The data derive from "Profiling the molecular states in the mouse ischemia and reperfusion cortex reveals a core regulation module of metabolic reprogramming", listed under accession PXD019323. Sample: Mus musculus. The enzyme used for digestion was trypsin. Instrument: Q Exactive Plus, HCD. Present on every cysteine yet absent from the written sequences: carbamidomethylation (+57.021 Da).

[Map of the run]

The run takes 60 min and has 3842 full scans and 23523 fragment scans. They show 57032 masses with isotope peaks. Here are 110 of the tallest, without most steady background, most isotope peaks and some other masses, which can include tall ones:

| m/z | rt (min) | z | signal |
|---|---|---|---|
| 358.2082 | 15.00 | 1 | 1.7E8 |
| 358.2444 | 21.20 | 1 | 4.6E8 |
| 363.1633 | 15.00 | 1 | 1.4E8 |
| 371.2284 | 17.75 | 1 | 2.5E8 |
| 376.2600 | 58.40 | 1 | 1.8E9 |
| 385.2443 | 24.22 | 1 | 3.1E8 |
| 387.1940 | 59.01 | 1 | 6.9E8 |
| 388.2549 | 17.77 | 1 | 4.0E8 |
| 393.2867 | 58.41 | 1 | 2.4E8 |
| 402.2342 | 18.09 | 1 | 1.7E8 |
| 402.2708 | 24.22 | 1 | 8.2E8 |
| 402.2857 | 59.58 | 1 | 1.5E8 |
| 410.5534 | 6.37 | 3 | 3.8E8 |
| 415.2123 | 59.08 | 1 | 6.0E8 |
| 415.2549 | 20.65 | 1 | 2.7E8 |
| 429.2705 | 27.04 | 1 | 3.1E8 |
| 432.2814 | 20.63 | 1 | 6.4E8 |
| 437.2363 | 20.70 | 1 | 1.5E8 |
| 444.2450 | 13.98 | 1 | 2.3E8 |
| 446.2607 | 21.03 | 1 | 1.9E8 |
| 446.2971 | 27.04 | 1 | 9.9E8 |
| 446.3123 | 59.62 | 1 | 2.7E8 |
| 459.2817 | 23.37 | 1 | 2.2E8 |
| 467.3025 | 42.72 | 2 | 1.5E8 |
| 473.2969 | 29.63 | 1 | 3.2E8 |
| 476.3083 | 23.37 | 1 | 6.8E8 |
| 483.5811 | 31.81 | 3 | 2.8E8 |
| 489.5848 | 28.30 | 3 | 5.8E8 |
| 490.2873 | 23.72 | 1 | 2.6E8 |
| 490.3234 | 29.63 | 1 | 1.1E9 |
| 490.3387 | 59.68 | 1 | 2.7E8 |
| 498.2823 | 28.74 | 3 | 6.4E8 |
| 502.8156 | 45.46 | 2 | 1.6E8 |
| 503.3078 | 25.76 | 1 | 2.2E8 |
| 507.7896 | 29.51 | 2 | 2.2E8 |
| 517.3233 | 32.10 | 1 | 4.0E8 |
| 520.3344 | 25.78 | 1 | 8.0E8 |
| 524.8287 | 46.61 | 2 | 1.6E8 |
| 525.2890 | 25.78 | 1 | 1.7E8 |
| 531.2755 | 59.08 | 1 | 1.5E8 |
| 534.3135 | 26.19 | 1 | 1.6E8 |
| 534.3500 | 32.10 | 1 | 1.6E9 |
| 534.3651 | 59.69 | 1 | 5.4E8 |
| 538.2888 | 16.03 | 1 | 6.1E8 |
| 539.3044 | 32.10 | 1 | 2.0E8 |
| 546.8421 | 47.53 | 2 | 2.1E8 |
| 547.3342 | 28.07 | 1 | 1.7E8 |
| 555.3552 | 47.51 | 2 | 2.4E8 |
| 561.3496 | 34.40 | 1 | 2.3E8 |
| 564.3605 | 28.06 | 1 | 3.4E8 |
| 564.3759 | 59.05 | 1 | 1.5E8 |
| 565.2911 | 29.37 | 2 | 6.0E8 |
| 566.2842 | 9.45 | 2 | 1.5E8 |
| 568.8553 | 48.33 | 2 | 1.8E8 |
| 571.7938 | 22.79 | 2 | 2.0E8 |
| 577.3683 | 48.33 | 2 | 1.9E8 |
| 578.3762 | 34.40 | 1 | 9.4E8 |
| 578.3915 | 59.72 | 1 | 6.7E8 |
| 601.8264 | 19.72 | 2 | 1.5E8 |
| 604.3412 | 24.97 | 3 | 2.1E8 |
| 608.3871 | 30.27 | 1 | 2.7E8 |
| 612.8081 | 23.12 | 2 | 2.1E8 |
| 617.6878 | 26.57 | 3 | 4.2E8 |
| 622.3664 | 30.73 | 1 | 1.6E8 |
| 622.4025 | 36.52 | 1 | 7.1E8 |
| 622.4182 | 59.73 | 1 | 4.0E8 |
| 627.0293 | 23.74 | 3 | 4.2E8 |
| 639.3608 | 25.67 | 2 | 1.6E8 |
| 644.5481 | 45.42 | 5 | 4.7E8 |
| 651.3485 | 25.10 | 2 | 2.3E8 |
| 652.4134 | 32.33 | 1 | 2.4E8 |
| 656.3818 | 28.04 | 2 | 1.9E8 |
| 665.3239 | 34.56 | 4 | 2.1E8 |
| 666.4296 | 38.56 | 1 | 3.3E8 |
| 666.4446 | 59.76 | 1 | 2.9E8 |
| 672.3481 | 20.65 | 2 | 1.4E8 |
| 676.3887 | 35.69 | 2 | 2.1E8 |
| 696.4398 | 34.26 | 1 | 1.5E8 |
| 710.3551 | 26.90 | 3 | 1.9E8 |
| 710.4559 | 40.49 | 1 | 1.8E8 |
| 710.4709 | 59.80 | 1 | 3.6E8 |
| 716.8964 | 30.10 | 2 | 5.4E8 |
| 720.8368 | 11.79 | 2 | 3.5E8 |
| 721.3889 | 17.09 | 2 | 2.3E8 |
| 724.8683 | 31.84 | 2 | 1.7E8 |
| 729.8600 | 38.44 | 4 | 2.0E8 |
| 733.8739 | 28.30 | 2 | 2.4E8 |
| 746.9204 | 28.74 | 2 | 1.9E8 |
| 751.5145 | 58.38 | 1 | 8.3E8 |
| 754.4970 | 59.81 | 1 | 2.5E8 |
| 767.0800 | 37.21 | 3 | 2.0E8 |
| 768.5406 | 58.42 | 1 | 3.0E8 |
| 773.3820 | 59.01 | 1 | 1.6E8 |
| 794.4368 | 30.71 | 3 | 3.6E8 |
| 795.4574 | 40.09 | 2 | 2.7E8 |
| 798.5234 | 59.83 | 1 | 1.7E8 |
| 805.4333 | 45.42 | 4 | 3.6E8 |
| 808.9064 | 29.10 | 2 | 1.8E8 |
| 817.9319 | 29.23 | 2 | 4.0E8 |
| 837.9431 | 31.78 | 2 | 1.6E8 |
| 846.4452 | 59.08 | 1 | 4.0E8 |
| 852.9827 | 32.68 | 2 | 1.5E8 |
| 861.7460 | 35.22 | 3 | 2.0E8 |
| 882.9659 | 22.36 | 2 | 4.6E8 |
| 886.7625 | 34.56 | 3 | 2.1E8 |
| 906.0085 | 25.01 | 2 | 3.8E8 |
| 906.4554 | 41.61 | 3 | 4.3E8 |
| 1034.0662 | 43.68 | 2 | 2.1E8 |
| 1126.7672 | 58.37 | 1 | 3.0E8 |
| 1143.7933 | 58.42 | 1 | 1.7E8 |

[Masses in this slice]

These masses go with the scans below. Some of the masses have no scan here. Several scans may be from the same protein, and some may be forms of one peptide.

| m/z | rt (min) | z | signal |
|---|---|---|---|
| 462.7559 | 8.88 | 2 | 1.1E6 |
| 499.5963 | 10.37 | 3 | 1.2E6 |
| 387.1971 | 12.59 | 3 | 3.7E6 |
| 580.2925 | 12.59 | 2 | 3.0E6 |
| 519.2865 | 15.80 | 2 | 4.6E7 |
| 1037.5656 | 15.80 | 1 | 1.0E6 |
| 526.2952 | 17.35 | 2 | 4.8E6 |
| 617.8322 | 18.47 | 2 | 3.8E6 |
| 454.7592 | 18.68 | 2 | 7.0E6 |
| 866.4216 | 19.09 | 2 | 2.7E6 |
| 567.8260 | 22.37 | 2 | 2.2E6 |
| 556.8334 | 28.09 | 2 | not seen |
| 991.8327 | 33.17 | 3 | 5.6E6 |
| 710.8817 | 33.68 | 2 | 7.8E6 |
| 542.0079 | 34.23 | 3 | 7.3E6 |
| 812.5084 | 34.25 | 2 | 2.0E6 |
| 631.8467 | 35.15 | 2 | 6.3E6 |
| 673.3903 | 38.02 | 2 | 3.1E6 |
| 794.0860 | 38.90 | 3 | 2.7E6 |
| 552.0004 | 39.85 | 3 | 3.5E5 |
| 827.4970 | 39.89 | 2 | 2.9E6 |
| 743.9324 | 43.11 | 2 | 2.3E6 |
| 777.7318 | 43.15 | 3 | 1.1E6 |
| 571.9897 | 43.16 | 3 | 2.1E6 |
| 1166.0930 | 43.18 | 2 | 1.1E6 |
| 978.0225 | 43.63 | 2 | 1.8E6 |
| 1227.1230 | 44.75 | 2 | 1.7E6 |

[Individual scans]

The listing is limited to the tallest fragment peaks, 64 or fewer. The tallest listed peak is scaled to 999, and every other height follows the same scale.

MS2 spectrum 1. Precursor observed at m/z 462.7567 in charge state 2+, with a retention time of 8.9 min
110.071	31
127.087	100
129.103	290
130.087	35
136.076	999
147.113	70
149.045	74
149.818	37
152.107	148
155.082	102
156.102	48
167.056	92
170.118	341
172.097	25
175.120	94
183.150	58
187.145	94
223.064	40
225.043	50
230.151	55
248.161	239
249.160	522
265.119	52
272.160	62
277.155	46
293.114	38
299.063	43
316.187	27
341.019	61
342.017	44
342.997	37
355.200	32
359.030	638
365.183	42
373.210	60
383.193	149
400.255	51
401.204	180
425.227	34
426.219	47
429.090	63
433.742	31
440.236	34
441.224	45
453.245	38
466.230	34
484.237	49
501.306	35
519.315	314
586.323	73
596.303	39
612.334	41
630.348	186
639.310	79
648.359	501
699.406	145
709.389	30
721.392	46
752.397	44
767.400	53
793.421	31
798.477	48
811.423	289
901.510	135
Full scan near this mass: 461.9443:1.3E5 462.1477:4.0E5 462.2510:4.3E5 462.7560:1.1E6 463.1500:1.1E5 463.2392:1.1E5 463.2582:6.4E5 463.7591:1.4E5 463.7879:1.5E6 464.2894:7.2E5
Best candidate: LYEGK[hydroxyisobutyryl]TK (probable)
Protein: Bifunctional phosphoribosylaminoimidazole carboxylase/phosphoribosylaminoimidazole succinocarboxamide synthetase (Paics, Q9DCL9)
Matched peaks: 136.08 [imm. Y], 249.16 [a2], 648.36 [y5], 519.32 [y4], 129.10 [y1-H2O], 811.42 [y6], 248.16 [y2], 630.35 [y5-H2O], 401.20 [EGK[hydroxyisobutyryl] internal], 383.19 [EGK[hydroxyisobutyryl]-H2O internal], 147.11 [y1], 272.16 [GK[hydroxyisobutyryl] internal], 373.21 [GK[hydroxyisobutyryl]T internal], 230.15 [y2-H2O], 265.12 [YE-CO internal], 277.16 [b2], 293.11 [YE internal], 501.31 [y4-H2O], 130.09 [y1-NH3], 355.20 [GK[hydroxyisobutyryl]T-H2O internal], 316.19 [K[hydroxyisobutyryl]T internal]

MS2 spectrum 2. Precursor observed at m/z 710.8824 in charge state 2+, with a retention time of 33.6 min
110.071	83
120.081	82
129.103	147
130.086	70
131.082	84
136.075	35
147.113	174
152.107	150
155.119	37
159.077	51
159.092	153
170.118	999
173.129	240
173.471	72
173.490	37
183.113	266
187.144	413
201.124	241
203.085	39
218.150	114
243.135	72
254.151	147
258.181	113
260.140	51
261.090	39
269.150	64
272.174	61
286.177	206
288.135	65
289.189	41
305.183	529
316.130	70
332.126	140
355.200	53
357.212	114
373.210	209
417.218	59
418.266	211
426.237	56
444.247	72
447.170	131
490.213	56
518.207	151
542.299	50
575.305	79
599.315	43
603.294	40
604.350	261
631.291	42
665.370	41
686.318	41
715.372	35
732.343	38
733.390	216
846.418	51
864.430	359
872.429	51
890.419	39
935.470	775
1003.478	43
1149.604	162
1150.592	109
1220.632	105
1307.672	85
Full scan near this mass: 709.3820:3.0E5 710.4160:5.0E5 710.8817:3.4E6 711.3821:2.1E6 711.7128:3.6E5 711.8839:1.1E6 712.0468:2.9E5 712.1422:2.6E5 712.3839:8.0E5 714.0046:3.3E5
Best candidate: ISAK[hydroxyisobutyryl]AMEWISAK (probable)
Protein: ATP-dependent 6-phosphofructokinase, platelet type (Pfkp, Q9WUA3)
Matched peaks: 935.47 [y8], 305.18 [y3], 864.43 [y7], 183.11 [b2-H2O], 604.35 [y5], 201.12 [b2], 173.13 [a2], 733.39 [y6], 418.27 [y4], 373.21 [SAK[hydroxyisobutyryl] internal], 286.18 [AK[hydroxyisobutyryl] internal], 147.11 [y1], 1149.60 [y9], 159.09 [imm. W], 518.21 [AMEW internal], 254.15 [b3-H2O], 129.10 [y1-H2O], 332.13 [AME internal], 447.17 [MEW internal], 218.15 [y2], 357.21 [AK[hydroxyisobutyryl]A internal], 258.18 [AK[hydroxyisobutyryl]-CO internal], 1220.63 [y10], 1307.67 [y11], 131.08 [SA-CO internal], 575.31 [y9²⁺], 444.25 [SAK[hydroxyisobutyryl]A internal], 130.09 [y1-NH3], 316.13 [EW internal], 288.14 [EW-CO internal], 417.22 [K[hydroxyisobutyryl]AM internal], 355.20 [SAK[hydroxyisobutyryl]-H2O internal], 159.08 [SA internal], 846.42 [y7-H2O], 261.09 [ME internal], 203.09 [AM internal], 715.37 [y6-H2O]

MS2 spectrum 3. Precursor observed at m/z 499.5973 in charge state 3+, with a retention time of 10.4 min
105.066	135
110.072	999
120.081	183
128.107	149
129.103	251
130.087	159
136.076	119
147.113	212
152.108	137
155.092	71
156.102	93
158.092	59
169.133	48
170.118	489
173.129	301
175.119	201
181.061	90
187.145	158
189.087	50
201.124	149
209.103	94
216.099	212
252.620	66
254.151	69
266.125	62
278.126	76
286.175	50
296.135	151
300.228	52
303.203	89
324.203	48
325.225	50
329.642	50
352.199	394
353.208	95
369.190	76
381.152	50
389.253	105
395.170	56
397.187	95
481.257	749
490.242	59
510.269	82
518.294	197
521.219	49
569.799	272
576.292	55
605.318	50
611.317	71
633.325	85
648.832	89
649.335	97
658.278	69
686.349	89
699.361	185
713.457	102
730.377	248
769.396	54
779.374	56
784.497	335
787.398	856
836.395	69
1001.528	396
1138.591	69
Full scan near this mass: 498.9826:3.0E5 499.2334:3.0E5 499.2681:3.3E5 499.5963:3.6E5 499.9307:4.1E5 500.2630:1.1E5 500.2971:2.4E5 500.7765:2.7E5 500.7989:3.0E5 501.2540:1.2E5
Best candidate: VTSAHK[hydroxyisobutyryl]GPDETLR (probable)
Protein: Bifunctional phosphoribosylaminoimidazole carboxylase/phosphoribosylaminoimidazole succinocarboxamide synthetase (Paics, Q9DCL9)
Matched peaks: 110.07 [imm. H], 787.40 [y7], 1001.53 [y8], 352.20 [HK[hydroxyisobutyryl] internal], 173.13 [a2], 569.80 [y9²⁺], 730.38 [y6], 175.12 [y1], 518.29 [y4], 699.36 [y12²⁺], 296.14 [SAH internal], 201.12 [b2], 389.25 [y3], 649.34 [y11²⁺+i], 397.19 [TSAH internal], 209.10 [AH internal], 648.83 [y11²⁺], 633.33 [y5], 510.27 [SAHK[hydroxyisobutyryl] internal], 278.13 [SAH-H2O internal], 1138.59 [y9], 158.09 [y1-NH3], 490.24 [b9²⁺], 769.40 [y7-H2O], 605.32 [y10²⁺], 189.09 [TS internal], 324.20 [HK[hydroxyisobutyryl]-CO internal]

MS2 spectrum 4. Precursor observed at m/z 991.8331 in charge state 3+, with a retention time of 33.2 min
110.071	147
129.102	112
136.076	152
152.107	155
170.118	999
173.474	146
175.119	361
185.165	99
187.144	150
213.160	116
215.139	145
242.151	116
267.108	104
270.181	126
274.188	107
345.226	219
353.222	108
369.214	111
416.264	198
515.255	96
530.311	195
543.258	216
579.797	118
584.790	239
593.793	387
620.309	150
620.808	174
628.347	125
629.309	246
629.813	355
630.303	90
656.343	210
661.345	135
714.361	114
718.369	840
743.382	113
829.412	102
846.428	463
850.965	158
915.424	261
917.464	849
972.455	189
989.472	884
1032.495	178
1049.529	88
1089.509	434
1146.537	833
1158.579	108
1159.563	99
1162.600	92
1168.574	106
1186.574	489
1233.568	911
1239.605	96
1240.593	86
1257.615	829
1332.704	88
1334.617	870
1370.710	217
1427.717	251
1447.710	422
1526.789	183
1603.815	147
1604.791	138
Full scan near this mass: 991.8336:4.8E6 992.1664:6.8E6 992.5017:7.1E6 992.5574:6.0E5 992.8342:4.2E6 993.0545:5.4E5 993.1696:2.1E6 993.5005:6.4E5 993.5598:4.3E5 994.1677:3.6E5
Best candidate: YLEHLSGDGK[hydroxyisobutyryl]AIGVLTSGGDAQGMNAAVR (probable)
Protein: ATP-dependent 6-phosphofructokinase, platelet type (Pfkp, Q9WUA3)
Matched peaks: 1233.57 [y13], 1334.62 [y14], 917.46 [y9], 718.37 [y7], 1146.54 [y12], 1257.62 [b11], 1186.57 [b10], 846.43 [y8], 1089.51 [y11], 1447.71 [y15], 593.79 [b10²⁺], 175.12 [y1], 629.81 [b11²⁺+i], 915.42 [b8], 1427.72 [b13], 629.31 [b11²⁺], 584.79 [b10-H2O²⁺], 345.23 [y3], 1370.71 [b12], 543.26 [b4], 656.34 [b5], 416.26 [y4], 530.31 [y5], 972.46 [b9], 1526.79 [b14], 1032.50 [y10], 620.81 [b11-NH3²⁺], 136.08 [imm. Y], 620.31 [b11-H2O²⁺], 187.14 [LT-CO internal], 110.07 [imm. H], 215.14 [LT internal], 661.35 [y6], 270.18 [IGV internal], 628.35 [a5], 213.16 [VL internal], 242.15 [AIG internal], 714.36 [b13²⁺], 743.38 [b6], 1158.58 [a10], 274.19 [y2], 1168.57 [b10-H2O], 267.11 [EH internal], 829.41 [y8-NH3], 185.17 [VL-CO internal], 1159.56 [y24²⁺], 1239.61 [b11-H2O], 1240.59 [b11-NH3]

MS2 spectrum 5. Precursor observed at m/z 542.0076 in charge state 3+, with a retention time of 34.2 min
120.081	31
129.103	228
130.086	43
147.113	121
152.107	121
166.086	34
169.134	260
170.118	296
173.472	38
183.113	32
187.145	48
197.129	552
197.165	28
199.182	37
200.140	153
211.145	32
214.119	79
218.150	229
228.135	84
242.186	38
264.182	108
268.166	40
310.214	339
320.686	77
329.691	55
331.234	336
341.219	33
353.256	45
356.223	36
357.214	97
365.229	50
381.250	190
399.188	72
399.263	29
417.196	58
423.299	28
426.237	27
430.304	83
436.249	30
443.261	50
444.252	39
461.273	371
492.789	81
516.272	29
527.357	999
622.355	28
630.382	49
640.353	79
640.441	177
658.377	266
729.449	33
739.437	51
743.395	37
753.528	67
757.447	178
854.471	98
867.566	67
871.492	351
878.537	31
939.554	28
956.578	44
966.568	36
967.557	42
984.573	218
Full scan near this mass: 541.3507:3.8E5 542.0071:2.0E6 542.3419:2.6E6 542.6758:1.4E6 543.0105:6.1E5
Best candidate: KLDSK[hydroxyisobutyryl]VNIIPVIAK (probable)
Protein: Septin-6 (Septin6, Q9R1T4)
Matched peaks: 527.36 [y5], 197.13 [PV internal], 871.49 [b7], 310.21 [IPV internal], 331.23 [y3], 658.38 [b5], 169.13 [PV-CO internal], 218.15 [y2], 129.10 [y1-H2O], 984.57 [b8], 381.25 [PVIA internal], 757.45 [b6], 640.44 [y6], 200.14 [y2-H2O], 147.11 [y1], 264.18 [y5²⁺], 854.47 [b7-NH3], 357.21 [b3], 228.14 [NI internal], 430.30 [y4], 492.79 [b8²⁺], 214.12 [VN internal], 320.69 [b5-H2O²⁺], 399.19 [DSK[hydroxyisobutyryl]-H2O internal], 867.57 [y8], 753.53 [y7], 417.20 [DSK[hydroxyisobutyryl] internal], 329.69 [b5²⁺], 739.44 [b6-H2O], 630.38 [a5], 956.58 [a8], 130.09 [y1-NH3], 242.19 [b2], 966.57 [b8-H2O], 729.45 [a6], 341.22 [NII internal], 211.15 [IP internal], 436.25 [b7²⁺], 423.30 [IIPV internal], 426.24 [b4-H2O]

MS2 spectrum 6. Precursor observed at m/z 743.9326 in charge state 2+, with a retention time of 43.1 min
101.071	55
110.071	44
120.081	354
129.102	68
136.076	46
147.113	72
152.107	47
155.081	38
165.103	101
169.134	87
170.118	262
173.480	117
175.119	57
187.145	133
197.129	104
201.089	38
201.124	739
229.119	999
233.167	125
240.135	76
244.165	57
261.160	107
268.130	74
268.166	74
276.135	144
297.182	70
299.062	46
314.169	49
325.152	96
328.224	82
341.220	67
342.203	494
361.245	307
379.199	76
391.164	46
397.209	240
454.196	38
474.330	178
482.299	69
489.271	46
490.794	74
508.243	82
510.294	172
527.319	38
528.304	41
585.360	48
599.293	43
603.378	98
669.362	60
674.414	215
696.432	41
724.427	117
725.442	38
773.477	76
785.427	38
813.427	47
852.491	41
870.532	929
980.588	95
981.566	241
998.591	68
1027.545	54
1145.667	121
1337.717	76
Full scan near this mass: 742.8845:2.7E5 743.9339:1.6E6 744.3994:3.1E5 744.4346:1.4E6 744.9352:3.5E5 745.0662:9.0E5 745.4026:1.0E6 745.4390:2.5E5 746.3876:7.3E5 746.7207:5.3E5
Best candidate: DLLFQPVAELK[hydroxyisobutyryl]K (probable)
Protein: ATP-dependent 6-phosphofructokinase, platelet type (Pfkp, Q9WUA3)
Matched peaks: 229.12 [b2], 870.53 [y7], 201.12 [a2], 342.20 [b3], 120.08 [imm. F], 361.25 [y2], 981.57 [y8-NH3], 397.21 [PVAE internal], 674.41 [y5], 474.33 [y3], 510.29 [PVAEL internal], 276.14 [FQ internal], 233.17 [LF-CO internal], 1145.67 [y9], 724.43 [PVAELK[hydroxyisobutyryl] internal], 261.16 [LF internal], 197.13 [PV internal], 603.38 [y4], 980.59 [y8-H2O], 169.13 [PV-CO internal], 328.22 [LK[hydroxyisobutyryl] internal], 773.48 [y6], 268.17 [PVA internal], 490.79 [y8-H2O²⁺], 147.11 [y1], 129.10 [y1-H2O], 998.59 [y8], 101.07 [imm. Q], 314.17 [AEL internal], 585.36 [y4-H2O], 489.27 [b4], 528.30 [AELK[hydroxyisobutyryl] internal], 201.09 [AE internal]

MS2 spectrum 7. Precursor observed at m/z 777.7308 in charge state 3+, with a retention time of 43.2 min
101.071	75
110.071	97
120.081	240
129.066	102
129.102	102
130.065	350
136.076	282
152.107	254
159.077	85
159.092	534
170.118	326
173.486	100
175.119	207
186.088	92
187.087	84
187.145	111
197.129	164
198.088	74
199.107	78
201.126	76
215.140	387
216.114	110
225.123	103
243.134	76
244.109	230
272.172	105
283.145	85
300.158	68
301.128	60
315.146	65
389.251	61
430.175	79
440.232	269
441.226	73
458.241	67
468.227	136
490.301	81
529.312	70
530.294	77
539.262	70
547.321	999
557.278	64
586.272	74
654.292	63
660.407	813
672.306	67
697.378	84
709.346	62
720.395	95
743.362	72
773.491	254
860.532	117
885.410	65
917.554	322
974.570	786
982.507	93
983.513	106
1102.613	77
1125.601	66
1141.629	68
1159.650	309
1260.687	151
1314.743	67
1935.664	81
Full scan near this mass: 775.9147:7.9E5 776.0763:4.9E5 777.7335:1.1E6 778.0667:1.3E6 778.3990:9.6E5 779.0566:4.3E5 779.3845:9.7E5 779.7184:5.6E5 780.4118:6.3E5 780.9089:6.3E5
Best candidate: EIGWADVGGWTGQGGSILGTK[hydroxyisobutyryl]R (probable)
Protein: ATP-dependent 6-phosphofructokinase, platelet type (Pfkp, Q9WUA3)
Matched peaks: 547.32 [y4], 660.41 [y5], 974.57 [y9], 159.09 [imm. W], 215.14 [a2], 917.55 [y8], 1159.65 [y11], 773.49 [y6], 244.11 [GW internal], 175.12 [y1], 1260.69 [y12], 468.23 [b4-H2O], 860.53 [y7], 216.11 [GW-CO internal], 225.12 [b2-H2O], 186.09 [GQ internal], 159.08 [TG internal], 490.30 [y3], 430.18 [GWAD internal], 1102.61 [y10], 530.29 [y4-NH3], 201.13 [SI internal], 243.13 [b2], 101.07 [imm. Q], 539.26 [b5-H2O], 529.31 [y4-H2O], 1141.63 [y11-H2O], 300.16 [b3], 672.31 [b6], 315.15 [GWA internal], 885.41 [b9], 557.28 [b5], 654.29 [b6-H2O], 389.25 [y2]

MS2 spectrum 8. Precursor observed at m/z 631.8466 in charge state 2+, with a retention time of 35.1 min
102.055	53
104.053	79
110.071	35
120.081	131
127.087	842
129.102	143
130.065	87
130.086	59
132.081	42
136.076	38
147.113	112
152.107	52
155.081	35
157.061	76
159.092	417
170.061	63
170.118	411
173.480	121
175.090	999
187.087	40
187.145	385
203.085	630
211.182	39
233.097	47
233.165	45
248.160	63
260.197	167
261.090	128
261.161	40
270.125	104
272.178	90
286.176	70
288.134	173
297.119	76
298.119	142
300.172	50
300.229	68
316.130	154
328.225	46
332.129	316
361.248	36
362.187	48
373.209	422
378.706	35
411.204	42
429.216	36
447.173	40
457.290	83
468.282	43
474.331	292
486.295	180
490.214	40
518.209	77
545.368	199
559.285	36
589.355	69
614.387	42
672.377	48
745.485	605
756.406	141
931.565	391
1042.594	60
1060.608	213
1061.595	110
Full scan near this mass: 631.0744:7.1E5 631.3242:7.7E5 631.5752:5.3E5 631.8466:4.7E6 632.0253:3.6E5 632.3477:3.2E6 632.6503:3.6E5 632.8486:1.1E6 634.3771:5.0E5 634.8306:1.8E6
Best candidate: AMEWISAK[hydroxyisobutyryl]LK (probable)
Protein: ATP-dependent 6-phosphofructokinase, platelet type (Pfkp, Q9WUA3)
Matched peaks: 175.09 [a2], 203.09 [b2], 745.49 [y6], 373.21 [SAK[hydroxyisobutyryl] internal], 159.09 [imm. W], 931.57 [y7], 332.13 [b3], 474.33 [y3], 1060.61 [y8], 545.37 [y4], 486.30 [ISAK[hydroxyisobutyryl] internal], 288.13 [EW-CO internal], 260.20 [y2], 316.13 [EW internal], 129.10 [y1-H2O], 298.12 [EW-H2O internal], 261.09 [ME internal], 147.11 [y1], 272.18 [WI-CO internal], 104.05 [imm. M], 518.21 [b4], 286.18 [AK[hydroxyisobutyryl] internal], 300.23 [K[hydroxyisobutyryl]L-CO internal], 1042.59 [y8-H2O], 130.09 [y1-NH3], 102.06 [imm. E], 300.17 [WI internal], 233.10 [ME-CO internal], 328.23 [K[hydroxyisobutyryl]L internal], 411.20 [EWI-H2O internal], 614.39 [y5-H2O], 447.17 [MEW internal], 490.21 [a4], 429.22 [EWI internal]

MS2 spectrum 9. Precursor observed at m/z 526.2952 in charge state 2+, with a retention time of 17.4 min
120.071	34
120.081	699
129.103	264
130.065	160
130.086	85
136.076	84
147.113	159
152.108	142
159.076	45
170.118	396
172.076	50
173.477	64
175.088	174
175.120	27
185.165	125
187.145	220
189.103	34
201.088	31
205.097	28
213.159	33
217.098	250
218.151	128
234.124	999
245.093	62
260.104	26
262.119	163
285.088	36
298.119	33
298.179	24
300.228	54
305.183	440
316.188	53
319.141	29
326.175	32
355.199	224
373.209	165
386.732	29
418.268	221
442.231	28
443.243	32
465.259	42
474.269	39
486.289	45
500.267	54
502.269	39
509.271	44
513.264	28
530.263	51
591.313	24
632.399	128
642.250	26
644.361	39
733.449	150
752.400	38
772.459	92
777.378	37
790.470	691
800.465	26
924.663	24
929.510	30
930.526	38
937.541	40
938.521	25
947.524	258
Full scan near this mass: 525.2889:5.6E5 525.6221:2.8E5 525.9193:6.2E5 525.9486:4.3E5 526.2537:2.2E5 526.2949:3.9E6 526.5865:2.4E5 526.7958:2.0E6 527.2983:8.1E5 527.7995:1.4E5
Best candidate: NFGTK[hydroxyisobutyryl]ISAK (probable)
Protein: ATP-dependent 6-phosphofructokinase, platelet type (Pfkp, Q9WUA3)
Matched peaks: 234.12 [a2], 120.08 [imm. F], 790.47 [y7], 305.18 [y3], 129.10 [y1-H2O], 355.20 [GTK[hydroxyisobutyryl]-H2O internal], 418.27 [y4], 373.21 [GTK[hydroxyisobutyryl] internal], 262.12 [b2], 147.11 [y1], 733.45 [y6], 632.40 [y5], 218.15 [y2], 772.46 [y7-H2O], 130.09 [y1-NH3], 245.09 [b2-NH3], 316.19 [TK[hydroxyisobutyryl] internal], 159.08 [GT internal], 937.54 [y8], 319.14 [b3], 386.73 [y7-H2O²⁺], 205.10 [FG internal], 298.18 [TK[hydroxyisobutyryl]-H2O internal]

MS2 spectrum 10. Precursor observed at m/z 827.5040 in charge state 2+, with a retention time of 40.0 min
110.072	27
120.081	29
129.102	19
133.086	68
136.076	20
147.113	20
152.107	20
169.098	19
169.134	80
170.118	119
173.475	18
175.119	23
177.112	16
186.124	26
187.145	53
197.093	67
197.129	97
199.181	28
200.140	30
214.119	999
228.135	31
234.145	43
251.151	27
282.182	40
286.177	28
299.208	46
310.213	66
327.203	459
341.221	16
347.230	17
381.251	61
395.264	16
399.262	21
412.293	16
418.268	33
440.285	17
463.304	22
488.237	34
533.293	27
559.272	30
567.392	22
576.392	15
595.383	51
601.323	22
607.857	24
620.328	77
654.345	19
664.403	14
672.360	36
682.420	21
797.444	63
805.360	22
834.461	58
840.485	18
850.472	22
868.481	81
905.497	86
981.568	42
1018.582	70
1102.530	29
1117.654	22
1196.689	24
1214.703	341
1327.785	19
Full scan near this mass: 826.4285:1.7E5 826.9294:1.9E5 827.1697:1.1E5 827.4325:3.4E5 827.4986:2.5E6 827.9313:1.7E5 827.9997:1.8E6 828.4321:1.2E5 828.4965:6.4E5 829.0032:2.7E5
Best candidate: VNIIPVIAK[hydroxyisobutyryl]SDAISK (probable)
Protein: Septin-6 (Septin6, Q9R1T4)
Matched peaks: 214.12 [b2], 327.20 [b3], 1214.70 [y11], 197.13 [PV internal], 905.50 [y8], 169.13 [PV-CO internal], 620.33 [y6], 1018.58 [y9], 197.09 [b2-NH3], 310.21 [IPV internal], 381.25 [PVIA internal], 834.46 [y7], 595.38 [PVIAK[hydroxyisobutyryl] internal], 299.21 [a3], 234.15 [y2], 488.24 [AK[hydroxyisobutyryl]SD internal], 418.27 [y4], 228.14 [NI internal], 200.14 [NI-CO internal], 286.18 [AK[hydroxyisobutyryl] internal], 533.29 [y5], 186.12 [a2], 1196.69 [y11-H2O], 607.86 [y11²⁺], 1117.65 [y10], 682.42 [PVIAK[hydroxyisobutyryl]S internal], 399.26 [IAK[hydroxyisobutyryl] internal], 147.11 [y1], 1327.79 [y12], 129.10 [y1-H2O], 347.23 [y3], 440.29 [b4], 341.22 [NII internal], 412.29 [a4], 664.40 [y12²⁺]

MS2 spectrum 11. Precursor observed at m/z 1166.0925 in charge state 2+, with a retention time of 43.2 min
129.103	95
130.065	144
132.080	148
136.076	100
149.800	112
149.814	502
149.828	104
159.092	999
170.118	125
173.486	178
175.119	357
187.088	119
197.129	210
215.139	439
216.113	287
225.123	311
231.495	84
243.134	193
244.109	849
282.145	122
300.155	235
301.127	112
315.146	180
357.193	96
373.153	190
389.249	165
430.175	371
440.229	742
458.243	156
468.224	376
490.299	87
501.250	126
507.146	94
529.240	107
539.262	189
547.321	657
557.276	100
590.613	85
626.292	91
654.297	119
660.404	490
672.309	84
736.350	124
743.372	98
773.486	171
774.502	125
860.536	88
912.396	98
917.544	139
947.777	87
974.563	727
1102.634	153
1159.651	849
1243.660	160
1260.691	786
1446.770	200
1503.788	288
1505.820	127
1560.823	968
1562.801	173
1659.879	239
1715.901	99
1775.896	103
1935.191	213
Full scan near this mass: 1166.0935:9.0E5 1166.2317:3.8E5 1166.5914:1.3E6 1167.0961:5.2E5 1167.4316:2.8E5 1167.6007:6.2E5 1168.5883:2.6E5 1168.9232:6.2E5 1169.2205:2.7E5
Same neutral mass as scan 7, at another charge and at about the same time. The peaks in common include scan 7's y4, y5, y6, y8, y9, y10, y11 and y12.
Best candidate: EIGWADVGGWTGQGGSILGTK[hydroxyisobutyryl]R (probable)
Protein: ATP-dependent 6-phosphofructokinase, platelet type (Pfkp, Q9WUA3)
Matched peaks: 159.09 [imm. W], 1560.82 [y15], 244.11 [GW internal], 1159.65 [y11], 1260.69 [y12], 974.56 [y9], 547.32 [y4], 660.40 [y5], 215.14 [a2], 468.22 [b4-H2O], 430.18 [GWAD internal], 175.12 [y1], 225.12 [b2-H2O], 1503.79 [y14], 216.11 [GW-CO internal], 1659.88 [y16], 300.16 [b3], 1446.77 [y13], 243.13 [b2], 373.15 [WAD internal], 539.26 [b5-H2O], 315.15 [GWA internal], 773.49 [y6], 389.25 [y2], 1243.66 [y12-NH3], 1102.63 [y10], 917.54 [y8], 282.15 [b3-H2O], 654.30 [b6-H2O], 301.13 [GGW internal], 557.28 [b5], 357.19 [IGW internal], 490.30 [y3], 672.31 [b6]

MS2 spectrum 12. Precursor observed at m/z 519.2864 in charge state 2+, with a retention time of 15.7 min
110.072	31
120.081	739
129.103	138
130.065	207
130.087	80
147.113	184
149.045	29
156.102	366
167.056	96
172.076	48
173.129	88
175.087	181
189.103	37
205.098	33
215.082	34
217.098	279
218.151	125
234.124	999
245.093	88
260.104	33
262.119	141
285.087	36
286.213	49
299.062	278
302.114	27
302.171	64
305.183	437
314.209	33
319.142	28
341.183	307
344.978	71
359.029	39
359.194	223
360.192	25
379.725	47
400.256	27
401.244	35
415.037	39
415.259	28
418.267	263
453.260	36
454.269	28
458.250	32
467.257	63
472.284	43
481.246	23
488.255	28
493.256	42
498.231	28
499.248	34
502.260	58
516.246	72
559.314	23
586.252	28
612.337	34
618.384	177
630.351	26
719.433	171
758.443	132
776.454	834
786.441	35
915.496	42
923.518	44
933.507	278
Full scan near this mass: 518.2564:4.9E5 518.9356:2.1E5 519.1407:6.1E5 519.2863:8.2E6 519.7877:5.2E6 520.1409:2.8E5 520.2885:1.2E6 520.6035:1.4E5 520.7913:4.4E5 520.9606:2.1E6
Relative to scan 9, this peptide measures about 14.02 Da lighter. Shared peaks include scan 9's b2, b3, y1, y2, y3 and y4. Moved by the same mass: that scan's y5 to 618.38, y6 to 719.43, y7 to 776.45, y8 to 923.52.
Best candidate: NFGTK[Lactyl]ISAK (probable)
Protein: ATP-dependent 6-phosphofructokinase, platelet type (Pfkp, Q9WUA3)
Matched peaks: 234.12 [a2], 776.45 [y7], 120.08 [imm. F], 305.18 [y3], 341.18 [GTK[Lactyl]-H2O internal], 418.27 [y4], 359.19 [GTK[Lactyl] internal], 147.11 [y1], 618.38 [y5], 719.43 [y6], 262.12 [b2], 129.10 [y1-H2O], 758.44 [y7-H2O], 218.15 [y2], 245.09 [b2-NH3], 130.09 [y1-NH3], 302.17 [TK[Lactyl] internal], 286.21 [K[Lactyl]I-CO internal], 379.73 [y7-H2O²⁺], 923.52 [y8], 453.26 [y8-H2O²⁺], 401.24 [y4-NH3], 314.21 [K[Lactyl]I internal], 205.10 [FG internal], 415.26 [TK[Lactyl]I internal], 319.14 [b3], 400.26 [y4-H2O], 302.11 [b3-NH3]

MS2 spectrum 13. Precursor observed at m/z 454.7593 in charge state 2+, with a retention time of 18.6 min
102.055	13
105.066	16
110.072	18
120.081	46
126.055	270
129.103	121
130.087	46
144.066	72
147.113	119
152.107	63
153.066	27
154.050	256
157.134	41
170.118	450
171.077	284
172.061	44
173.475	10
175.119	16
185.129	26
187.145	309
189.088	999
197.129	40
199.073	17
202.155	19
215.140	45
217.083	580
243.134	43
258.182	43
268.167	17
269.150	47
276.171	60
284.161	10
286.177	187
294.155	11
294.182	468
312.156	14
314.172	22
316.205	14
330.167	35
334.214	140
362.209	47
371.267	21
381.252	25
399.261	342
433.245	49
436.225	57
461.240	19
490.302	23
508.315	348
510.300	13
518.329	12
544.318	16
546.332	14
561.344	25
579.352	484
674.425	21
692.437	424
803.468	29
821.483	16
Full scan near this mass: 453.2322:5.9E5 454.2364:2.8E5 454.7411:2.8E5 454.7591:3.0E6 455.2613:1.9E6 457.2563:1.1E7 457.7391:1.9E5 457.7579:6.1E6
Best candidate: SELAK[hydroxyisobutyryl]FK (probable)
Protein: Septin-6 (Septin6, Q9R1T4)
Matched peaks: 189.09 [a2], 217.08 [b2], 579.35 [y4], 294.18 [y2], 692.44 [y5], 508.32 [y3], 399.26 [LAK[hydroxyisobutyryl] internal], 286.18 [AK[hydroxyisobutyryl] internal], 334.21 [K[hydroxyisobutyryl]F-CO internal], 129.10 [y1-H2O], 147.11 [y1], 276.17 [y2-H2O], 433.25 [AK[hydroxyisobutyryl]F internal], 362.21 [K[hydroxyisobutyryl]F internal], 130.09 [y1-NH3], 120.08 [imm. F], 215.14 [EL-CO internal], 243.13 [EL internal], 258.18 [AK[hydroxyisobutyryl]-CO internal], 157.13 [LA-CO internal], 330.17 [b3], 803.47 [y6-H2O], 185.13 [LA internal], 561.34 [y4-H2O], 490.30 [y3-H2O], 314.17 [ELA internal], 199.07 [b2-H2O], 821.48 [y6], 546.33 [LAK[hydroxyisobutyryl]F internal], 312.16 [b3-H2O], 102.06 [imm. E]

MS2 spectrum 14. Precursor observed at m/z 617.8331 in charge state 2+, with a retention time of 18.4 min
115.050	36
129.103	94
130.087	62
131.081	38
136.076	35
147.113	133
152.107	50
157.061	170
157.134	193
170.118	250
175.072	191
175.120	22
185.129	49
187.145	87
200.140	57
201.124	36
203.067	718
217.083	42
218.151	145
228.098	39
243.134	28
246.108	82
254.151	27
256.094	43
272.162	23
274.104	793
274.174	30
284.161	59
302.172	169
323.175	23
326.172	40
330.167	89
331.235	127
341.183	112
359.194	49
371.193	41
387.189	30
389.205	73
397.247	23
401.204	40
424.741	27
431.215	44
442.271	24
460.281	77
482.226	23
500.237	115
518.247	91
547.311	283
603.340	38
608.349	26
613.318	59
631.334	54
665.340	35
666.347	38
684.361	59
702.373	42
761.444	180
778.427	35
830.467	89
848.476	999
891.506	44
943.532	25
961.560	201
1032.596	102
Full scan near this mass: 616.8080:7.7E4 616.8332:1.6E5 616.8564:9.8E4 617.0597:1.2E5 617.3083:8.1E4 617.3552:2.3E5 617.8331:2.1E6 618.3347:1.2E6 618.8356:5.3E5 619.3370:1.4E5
Best candidate: SDAISK[hydroxyisobutyryl]SELAK (probable)
Protein: Septin-6 (Septin6, Q9R1T4)
Matched peaks: 848.48 [y7], 274.10 [b3], 203.07 [b2], 547.31 [y5], 961.56 [y8], 157.13 [AI-CO internal], 175.07 [a2], 761.44 [y6], 302.17 [SK[hydroxyisobutyryl] internal], 218.15 [y2], 147.11 [y1], 331.24 [y3], 1032.60 [y9], 129.10 [y1-H2O], 518.25 [SK[hydroxyisobutyryl]SE internal], 830.47 [y7-H2O], 330.17 [SEL internal], 246.11 [a3], 460.28 [y4], 389.21 [SK[hydroxyisobutyryl]S internal], 130.09 [y1-NH3], 284.16 [SK[hydroxyisobutyryl]-H2O internal], 200.14 [y2-H2O], 359.19 [a4], 185.13 [AI internal], 431.22 [K[hydroxyisobutyryl]SE internal], 256.09 [b3-H2O], 217.08 [SE internal], 371.19 [SK[hydroxyisobutyryl]S-H2O internal], 401.20 [SELA internal], 201.12 [y2-NH3], 387.19 [b4], 243.13 [EL internal], 424.74 [y7²⁺], 254.15 [AIS-H2O internal], 442.27 [y4-H2O], 272.16 [AIS internal]

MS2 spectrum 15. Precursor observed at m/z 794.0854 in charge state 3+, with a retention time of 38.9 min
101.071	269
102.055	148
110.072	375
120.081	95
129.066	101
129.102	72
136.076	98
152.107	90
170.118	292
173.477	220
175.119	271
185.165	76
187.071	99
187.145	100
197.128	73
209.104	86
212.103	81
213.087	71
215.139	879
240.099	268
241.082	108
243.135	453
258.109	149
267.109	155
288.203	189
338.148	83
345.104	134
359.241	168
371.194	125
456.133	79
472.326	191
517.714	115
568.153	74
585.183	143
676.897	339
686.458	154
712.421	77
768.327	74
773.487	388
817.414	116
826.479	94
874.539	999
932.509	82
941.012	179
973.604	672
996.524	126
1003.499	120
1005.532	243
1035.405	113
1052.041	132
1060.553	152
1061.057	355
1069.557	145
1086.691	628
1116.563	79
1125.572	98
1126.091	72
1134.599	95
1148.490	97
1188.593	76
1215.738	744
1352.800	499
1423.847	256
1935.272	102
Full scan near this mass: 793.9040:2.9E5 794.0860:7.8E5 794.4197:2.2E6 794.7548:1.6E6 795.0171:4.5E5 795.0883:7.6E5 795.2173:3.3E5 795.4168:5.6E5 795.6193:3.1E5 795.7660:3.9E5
Best candidate: LEQENDDLAHELVTSK[hydroxyisobutyryl]IALR (probable)
Protein: Rab GTPase-activating protein 1 (Rabgap1, A2AWA9) (or a close relative)
Matched peaks: 874.54 [y7], 215.14 [a2], 1215.74 [y10], 973.60 [y8], 1086.69 [y9], 1352.80 [y11], 243.14 [b2], 773.49 [y6], 110.07 [imm. H], 1061.06 [y18-NH3²⁺], 676.90 [y11²⁺], 175.12 [y1], 101.07 [imm. Q], 240.10 [EQ-H2O internal], 1423.85 [y12], 1005.53 [y17²⁺], 472.33 [y4], 288.20 [y2], 941.01 [y16²⁺], 359.24 [y3], 267.11 [HE internal], 686.46 [y5], 1060.55 [y18-H2O²⁺], 258.11 [EQ internal], 102.06 [imm. E], 1069.56 [y18²⁺], 345.10 [NDD internal], 996.52 [y17-H2O²⁺], 371.19 [b3], 1125.57 [y19-NH3²⁺], 1148.49 [b10-NH3], 826.48 [y14²⁺], 209.10 [AH internal], 338.15 [AHE internal], 932.51 [y16-NH3²⁺], 712.42 [y12²⁺]

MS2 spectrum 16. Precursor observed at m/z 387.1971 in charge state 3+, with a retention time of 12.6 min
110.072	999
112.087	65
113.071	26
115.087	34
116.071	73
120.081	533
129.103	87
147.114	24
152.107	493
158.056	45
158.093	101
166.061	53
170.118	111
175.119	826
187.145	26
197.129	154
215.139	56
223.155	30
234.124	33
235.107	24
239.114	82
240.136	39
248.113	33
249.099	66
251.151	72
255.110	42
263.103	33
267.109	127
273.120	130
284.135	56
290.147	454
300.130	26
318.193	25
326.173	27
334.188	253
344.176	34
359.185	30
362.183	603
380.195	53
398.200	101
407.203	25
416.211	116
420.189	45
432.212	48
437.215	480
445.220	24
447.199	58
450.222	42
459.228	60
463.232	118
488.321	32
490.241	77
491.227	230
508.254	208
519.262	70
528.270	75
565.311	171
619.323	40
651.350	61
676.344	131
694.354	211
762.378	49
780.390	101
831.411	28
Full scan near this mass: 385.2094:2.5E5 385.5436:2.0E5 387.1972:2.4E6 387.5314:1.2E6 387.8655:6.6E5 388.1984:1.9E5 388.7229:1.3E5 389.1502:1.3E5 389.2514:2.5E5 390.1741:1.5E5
Best candidate: ELHEK[hydroxyisobutyryl]FDR (probable)
Protein: Septin-6 (Septin6, Q9R1T4)
Matched peaks: 110.07 [imm. H], 175.12 [y1], 120.08 [imm. F], 437.22 [y3], 290.15 [y2], 491.23 [b4-H2O], 273.12 [y2-NH3], 267.11 [HE internal], 158.09 [y1-NH3], 780.39 [y5], 239.11 [HE-CO internal], 251.15 [LH internal], 249.10 [HE-H2O internal], 112.09 [imm. R-NH3], 651.35 [y4], 459.23 [y6²⁺], 215.14 [a2], 380.20 [b3], 762.38 [y5-H2O], 420.19 [y3-NH3], 450.22 [y6-H2O²⁺], 263.10 [FD internal], 223.16 [LH-CO internal], 235.11 [FD-CO internal]

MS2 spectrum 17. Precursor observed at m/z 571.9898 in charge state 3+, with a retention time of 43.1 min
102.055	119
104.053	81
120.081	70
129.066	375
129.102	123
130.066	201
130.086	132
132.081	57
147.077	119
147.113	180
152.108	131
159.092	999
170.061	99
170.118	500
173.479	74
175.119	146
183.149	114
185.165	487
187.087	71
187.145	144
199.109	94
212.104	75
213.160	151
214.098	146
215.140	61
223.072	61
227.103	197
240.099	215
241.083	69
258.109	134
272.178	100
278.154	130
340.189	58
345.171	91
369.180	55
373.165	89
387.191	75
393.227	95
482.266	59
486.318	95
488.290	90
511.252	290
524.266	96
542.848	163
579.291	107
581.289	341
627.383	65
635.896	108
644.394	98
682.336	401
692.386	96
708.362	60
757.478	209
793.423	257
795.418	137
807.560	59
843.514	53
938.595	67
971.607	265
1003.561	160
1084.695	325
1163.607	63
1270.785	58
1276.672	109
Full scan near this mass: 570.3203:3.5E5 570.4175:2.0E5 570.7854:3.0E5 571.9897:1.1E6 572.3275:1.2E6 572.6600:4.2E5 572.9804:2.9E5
Best candidate: EQWWLK[hydroxyisobutyryl]LRPIMK (probable)
Protein: ATP-dependent 6-phosphofructokinase, platelet type (Pfkp, Q9WUA3)
Matched peaks: 159.09 [imm. W], 1084.70 [y8], 971.61 [y7], 240.10 [b2-H2O], 757.48 [y6], 147.11 [y1], 542.85 [y8²⁺], 258.11 [b2], 130.09 [y1-NH3], 278.15 [y2], 129.10 [y1-H2O], 102.06 [a1], 635.90 [y9²⁺], 644.39 [y5], 488.29 [y4], 104.05 [imm. M], 241.08 [b2-NH3], 627.38 [y9-NH3²⁺], 1270.79 [y9]

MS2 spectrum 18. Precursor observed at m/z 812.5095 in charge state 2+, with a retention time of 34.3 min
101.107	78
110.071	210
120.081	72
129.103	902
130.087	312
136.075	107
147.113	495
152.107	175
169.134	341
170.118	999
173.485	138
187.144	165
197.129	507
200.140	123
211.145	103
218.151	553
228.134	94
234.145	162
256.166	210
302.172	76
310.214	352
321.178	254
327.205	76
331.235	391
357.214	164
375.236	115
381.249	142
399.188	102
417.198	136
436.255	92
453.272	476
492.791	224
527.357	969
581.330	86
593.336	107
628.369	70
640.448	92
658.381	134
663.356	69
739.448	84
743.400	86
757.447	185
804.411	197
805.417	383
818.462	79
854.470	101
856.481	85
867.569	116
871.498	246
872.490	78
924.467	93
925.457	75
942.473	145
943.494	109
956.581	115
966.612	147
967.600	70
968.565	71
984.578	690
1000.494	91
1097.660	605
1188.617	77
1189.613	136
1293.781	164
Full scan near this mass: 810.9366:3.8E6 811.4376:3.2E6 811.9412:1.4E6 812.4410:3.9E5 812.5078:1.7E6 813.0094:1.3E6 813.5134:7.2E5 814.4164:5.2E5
The same neutral mass as scan 5, at another charge and at about the same time. The peaks in common include scan 5's b7, b8, b8²⁺, y1, y2, y3, y5 and y8.
Best candidate: KLDSK[hydroxyisobutyryl]VNIIPVIAK (probable)
Protein: Septin-6 (Septin6, Q9R1T4)
Matched peaks: 527.36 [y5], 129.10 [y1-H2O], 984.58 [b8], 1097.66 [b9], 218.15 [y2], 197.13 [PV internal], 147.11 [y1], 331.24 [y3], 310.21 [IPV internal], 169.13 [PV-CO internal], 130.09 [y1-NH3], 871.50 [b7], 492.79 [b8²⁺], 757.45 [b6], 357.21 [b3], 1293.78 [b11], 381.25 [PVIA internal], 417.20 [DSK[hydroxyisobutyryl] internal], 658.38 [b5], 200.14 [y2-H2O], 867.57 [y8], 956.58 [a8], 211.15 [IP internal], 399.19 [DSK[hydroxyisobutyryl]-H2O internal], 854.47 [b7-NH3], 228.13 [NI internal], 739.45 [b13²⁺], 101.11 [a1], 302.17 [SK[hydroxyisobutyryl] internal], 327.21 [VNI internal]

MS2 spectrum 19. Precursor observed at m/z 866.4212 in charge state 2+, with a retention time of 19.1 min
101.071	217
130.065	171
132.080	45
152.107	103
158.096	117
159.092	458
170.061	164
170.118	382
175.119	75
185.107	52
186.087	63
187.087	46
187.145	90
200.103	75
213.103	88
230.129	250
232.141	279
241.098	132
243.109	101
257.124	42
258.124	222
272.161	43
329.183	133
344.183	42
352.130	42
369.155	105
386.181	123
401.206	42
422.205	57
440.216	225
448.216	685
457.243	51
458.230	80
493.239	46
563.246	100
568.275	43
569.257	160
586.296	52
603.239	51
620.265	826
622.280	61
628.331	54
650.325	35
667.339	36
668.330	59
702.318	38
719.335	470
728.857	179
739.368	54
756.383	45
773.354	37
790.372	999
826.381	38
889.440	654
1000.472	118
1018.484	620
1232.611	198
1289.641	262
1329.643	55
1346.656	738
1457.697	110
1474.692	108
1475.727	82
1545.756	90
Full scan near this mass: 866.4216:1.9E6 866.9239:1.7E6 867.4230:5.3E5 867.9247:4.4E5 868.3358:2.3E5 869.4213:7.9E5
Best candidate: WAQGGK[hydroxyisobutyryl]EVAVGDSEGR (probable)
Protein: Cytoplasmic dynein 1 intermediate chain 1 (Dync1i1, O88485)
Matched peaks: 790.37 [y8], 620.27 [y6], 1346.66 [y13], 448.22 [y4], 889.44 [y9], 1018.48 [y10], 719.34 [y7], 159.09 [imm. W], 232.14 [y2], 1289.64 [y12], 230.13 [a2], 258.12 [b2], 101.07 [imm. Q], 1232.61 [y11], 728.86 [y14-H2O²⁺], 329.18 [GGK[hydroxyisobutyryl] internal], 386.18 [b3], 1000.47 [y10-H2O], 1457.70 [y14-NH3], 369.16 [b3-NH3], 243.11 [QGG internal], 563.25 [y5], 1545.76 [y15], 175.12 [y1], 200.10 [AQ internal], 186.09 [QG internal], 1329.64 [y13-NH3], 603.24 [y6-NH3], 457.24 [QGGK[hydroxyisobutyryl] internal], 272.16 [GK[hydroxyisobutyryl] internal], 344.18 [K[hydroxyisobutyryl]E internal], 401.21 [GK[hydroxyisobutyryl]E internal], 257.12 [AQG internal], 826.38 [b7-NH3]

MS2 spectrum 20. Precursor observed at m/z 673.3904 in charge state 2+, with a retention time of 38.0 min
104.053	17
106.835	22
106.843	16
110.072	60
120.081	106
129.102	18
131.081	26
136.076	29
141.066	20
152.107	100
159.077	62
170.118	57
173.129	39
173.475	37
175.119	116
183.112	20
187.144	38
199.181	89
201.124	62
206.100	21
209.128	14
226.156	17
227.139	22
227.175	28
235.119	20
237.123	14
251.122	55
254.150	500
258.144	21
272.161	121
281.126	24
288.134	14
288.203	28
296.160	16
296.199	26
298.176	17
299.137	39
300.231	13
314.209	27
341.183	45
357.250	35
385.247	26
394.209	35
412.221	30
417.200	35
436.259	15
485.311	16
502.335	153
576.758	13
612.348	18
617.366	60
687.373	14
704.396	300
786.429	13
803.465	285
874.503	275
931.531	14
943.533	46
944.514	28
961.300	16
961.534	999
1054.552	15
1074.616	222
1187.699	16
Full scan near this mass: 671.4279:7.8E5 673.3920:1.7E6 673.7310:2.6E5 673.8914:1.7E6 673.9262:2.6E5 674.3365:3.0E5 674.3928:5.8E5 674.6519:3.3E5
Best candidate: ASLISAVSDK[hydroxyisobutyryl]LR (probable)
Protein: Tumor susceptibility gene 101 protein (Tsg101, Q61187)
Matched peaks: 961.53 [y8], 254.15 [b3-H2O], 704.40 [y5], 803.47 [y6], 874.50 [y7], 1074.62 [y9], 502.34 [y3], 272.16 [b3], 175.12 [y1], 199.18 [LI-CO internal], 159.08 [b2], 201.12 [SL internal], 617.37 [y4], 943.53 [y8-H2O], 173.13 [SL-CO internal], 357.25 [a4], 417.20 [SDK[hydroxyisobutyryl] internal], 944.51 [y8-NH3], 227.18 [LI internal], 288.20 [y2], 314.21 [SLI internal], 131.08 [a2], 385.25 [b4], 296.20 [SLI-H2O internal], 258.14 [SAV internal], 141.07 [b2-H2O], 183.11 [SL-H2O internal], 485.31 [y3-NH3], 1187.70 [y10], 687.37 [y5-NH3], 786.43 [y6-NH3]

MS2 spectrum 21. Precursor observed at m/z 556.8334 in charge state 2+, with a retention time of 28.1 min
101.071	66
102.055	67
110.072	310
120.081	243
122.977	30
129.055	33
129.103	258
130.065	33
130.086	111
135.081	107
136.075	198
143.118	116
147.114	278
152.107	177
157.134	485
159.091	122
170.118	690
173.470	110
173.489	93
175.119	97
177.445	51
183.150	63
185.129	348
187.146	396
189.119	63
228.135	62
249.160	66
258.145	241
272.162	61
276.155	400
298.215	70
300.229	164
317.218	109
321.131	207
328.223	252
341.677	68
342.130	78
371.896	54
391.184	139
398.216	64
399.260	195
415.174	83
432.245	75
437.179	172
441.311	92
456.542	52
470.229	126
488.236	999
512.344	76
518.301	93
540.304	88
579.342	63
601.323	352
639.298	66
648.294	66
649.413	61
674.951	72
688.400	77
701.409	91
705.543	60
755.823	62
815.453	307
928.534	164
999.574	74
Best candidate: LAIK[hydroxyisobutyryl]LPDEK (probable)
Protein: ATP-dependent 6-phosphofructokinase, platelet type (Pfkp, Q9WUA3)
Matched peaks: 488.24 [y4], 157.13 [a2], 276.16 [y2], 601.32 [y5], 185.13 [b2], 815.45 [y6], 147.11 [y1], 129.10 [y1-H2O], 328.22 [IK[hydroxyisobutyryl] internal], 258.15 [y2-H2O], 399.26 [AIK[hydroxyisobutyryl] internal], 928.53 [y7], 300.23 [IK[hydroxyisobutyryl]-CO internal], 391.18 [y3], 470.23 [y4-H2O], 130.09 [y1-NH3], 441.31 [IK[hydroxyisobutyryl]L internal], 540.30 [K[hydroxyisobutyryl]LPD internal], 342.13 [PDE internal], 512.34 [b4], 999.57 [y8], 298.22 [b3], 102.06 [imm. E]

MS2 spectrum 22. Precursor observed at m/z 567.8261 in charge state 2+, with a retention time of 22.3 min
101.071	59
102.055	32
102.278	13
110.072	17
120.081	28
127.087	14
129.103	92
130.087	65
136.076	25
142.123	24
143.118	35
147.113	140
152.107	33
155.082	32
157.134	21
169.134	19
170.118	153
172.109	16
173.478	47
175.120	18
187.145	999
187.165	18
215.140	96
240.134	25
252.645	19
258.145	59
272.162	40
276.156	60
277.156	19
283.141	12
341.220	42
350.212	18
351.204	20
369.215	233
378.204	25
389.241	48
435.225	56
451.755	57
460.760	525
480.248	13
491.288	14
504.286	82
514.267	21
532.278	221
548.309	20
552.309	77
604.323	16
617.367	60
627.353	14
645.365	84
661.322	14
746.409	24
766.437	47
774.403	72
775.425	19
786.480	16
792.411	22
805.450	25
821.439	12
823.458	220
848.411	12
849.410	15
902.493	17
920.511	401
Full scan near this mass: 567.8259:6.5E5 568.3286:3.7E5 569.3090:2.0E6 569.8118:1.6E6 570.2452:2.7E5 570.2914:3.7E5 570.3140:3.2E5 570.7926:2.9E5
Best candidate: TLPGK[hydroxyisobutyryl]YLEK (probable)
Protein: ATP-dependent 6-phosphofructokinase, platelet type (Pfkp, Q9WUA3)
Matched peaks: 187.15 [a2], 460.76 [y7²⁺], 920.51 [y7], 369.22 [b4], 532.28 [PGK[hydroxyisobutyryl]Y internal], 823.46 [y6], 147.11 [y1], 215.14 [b2], 129.10 [y1-H2O], 645.37 [PGK[hydroxyisobutyryl]YL internal], 552.31 [y4], 774.40 [PGK[hydroxyisobutyryl]YLE internal], 130.09 [y1-NH3], 276.16 [y2], 258.15 [y2-H2O], 451.76 [y7-H2O²⁺], 435.23 [GK[hydroxyisobutyryl]Y internal], 389.24 [y3], 766.44 [y5], 341.22 [a4], 272.16 [GK[hydroxyisobutyryl] internal], 102.06 [imm. E], 155.08 [PG internal], 136.08 [imm. Y], 378.20 [K[hydroxyisobutyryl]Y internal], 805.45 [y6-H2O], 746.41 [b6], 548.31 [GK[hydroxyisobutyryl]YL internal], 351.20 [b4-H2O], 277.16 [YL internal], 902.49 [y7-H2O], 491.29 [K[hydroxyisobutyryl]YL internal], 127.09 [PG-CO internal]

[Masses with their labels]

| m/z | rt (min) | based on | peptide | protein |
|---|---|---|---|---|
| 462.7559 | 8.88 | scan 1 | LYEGK[hydroxyisobutyryl]TK | Paics |
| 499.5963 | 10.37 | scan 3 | VTSAHK[hydroxyisobutyryl]GPDETLR | Paics |
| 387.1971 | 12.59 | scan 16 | ELHEK[hydroxyisobutyryl]FDR | Septin6 |
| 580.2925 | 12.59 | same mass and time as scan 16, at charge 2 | ELHEK[hydroxyisobutyryl]FDR | Septin6 |
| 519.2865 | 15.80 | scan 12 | NFGTK[Lactyl]ISAK | Pfkp |
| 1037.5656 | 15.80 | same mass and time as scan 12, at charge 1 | NFGTK[Lactyl]ISAK | Pfkp |
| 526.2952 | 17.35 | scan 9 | NFGTK[hydroxyisobutyryl]ISAK | Pfkp |
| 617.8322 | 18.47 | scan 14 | SDAISK[hydroxyisobutyryl]SELAK | Septin6 |
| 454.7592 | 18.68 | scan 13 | SELAK[hydroxyisobutyryl]FK | Septin6 |
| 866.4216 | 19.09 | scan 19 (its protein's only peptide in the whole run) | WAQGGK[hydroxyisobutyryl]EVAVGDSEGR | Dync1i1 (rests on one peptide) |
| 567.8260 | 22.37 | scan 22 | TLPGK[hydroxyisobutyryl]YLEK | Pfkp |
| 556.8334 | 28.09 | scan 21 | LAIK[hydroxyisobutyryl]LPDEK | Pfkp |
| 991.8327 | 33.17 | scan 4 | YLEHLSGDGK[hydroxyisobutyryl]AIGVLTSGGDAQGMNAAVR | Pfkp |
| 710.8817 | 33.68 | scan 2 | ISAK[hydroxyisobutyryl]AMEWISAK | Pfkp |
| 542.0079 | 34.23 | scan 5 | KLDSK[hydroxyisobutyryl]VNIIPVIAK | Septin6 |
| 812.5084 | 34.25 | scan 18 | KLDSK[hydroxyisobutyryl]VNIIPVIAK | Septin6 |
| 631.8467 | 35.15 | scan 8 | AMEWISAK[hydroxyisobutyryl]LK | Pfkp |
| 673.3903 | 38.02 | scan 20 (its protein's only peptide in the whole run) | ASLISAVSDK[hydroxyisobutyryl]LR | Tsg101 (rests on one peptide) |
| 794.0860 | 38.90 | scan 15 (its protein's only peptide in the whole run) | LEQENDDLAHELVTSK[hydroxyisobutyryl]IALR | Rabgap1 (or a close relative) (rests on one peptide) |
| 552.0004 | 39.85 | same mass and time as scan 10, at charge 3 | VNIIPVIAK[hydroxyisobutyryl]SDAISK | Septin6 |
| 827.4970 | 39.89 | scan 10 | VNIIPVIAK[hydroxyisobutyryl]SDAISK | Septin6 |
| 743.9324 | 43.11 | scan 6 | DLLFQPVAELK[hydroxyisobutyryl]K | Pfkp |
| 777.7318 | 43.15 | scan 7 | EIGWADVGGWTGQGGSILGTK[hydroxyisobutyryl]R | Pfkp |
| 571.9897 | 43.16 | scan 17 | EQWWLK[hydroxyisobutyryl]LRPIMK | Pfkp |
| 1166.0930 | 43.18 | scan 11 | EIGWADVGGWTGQGGSILGTK[hydroxyisobutyryl]R | Pfkp |
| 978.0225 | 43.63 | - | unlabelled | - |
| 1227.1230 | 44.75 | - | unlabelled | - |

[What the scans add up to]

- Scans 1 and 3: 2 peptides of Bifunctional phosphoribosylaminoimidazole carboxylase/phosphoribosylaminoimidazole succinocarboxamide synthetase (Paics, Q9DCL9). These scans cover residues 13-19 and 299-311 of its 425 residues.
- Scans 2, 4, 6, 7, 8, 9, 11, 12, 17, 21 and 22: 9 peptides of ATP-dependent 6-phosphofructokinase, platelet type (Pfkp, Q9WUA3). These scans cover residues 15-43, 396-404, 459-489, 683-701, 725-736 and 747-758 of its 784 residues.
- Scans 5, 10, 13, 14, 16 and 18: 5 peptides of Septin-6 (Septin6, Q9R1T4). These scans cover residues 172-198 and 363-370 of its 434 residues.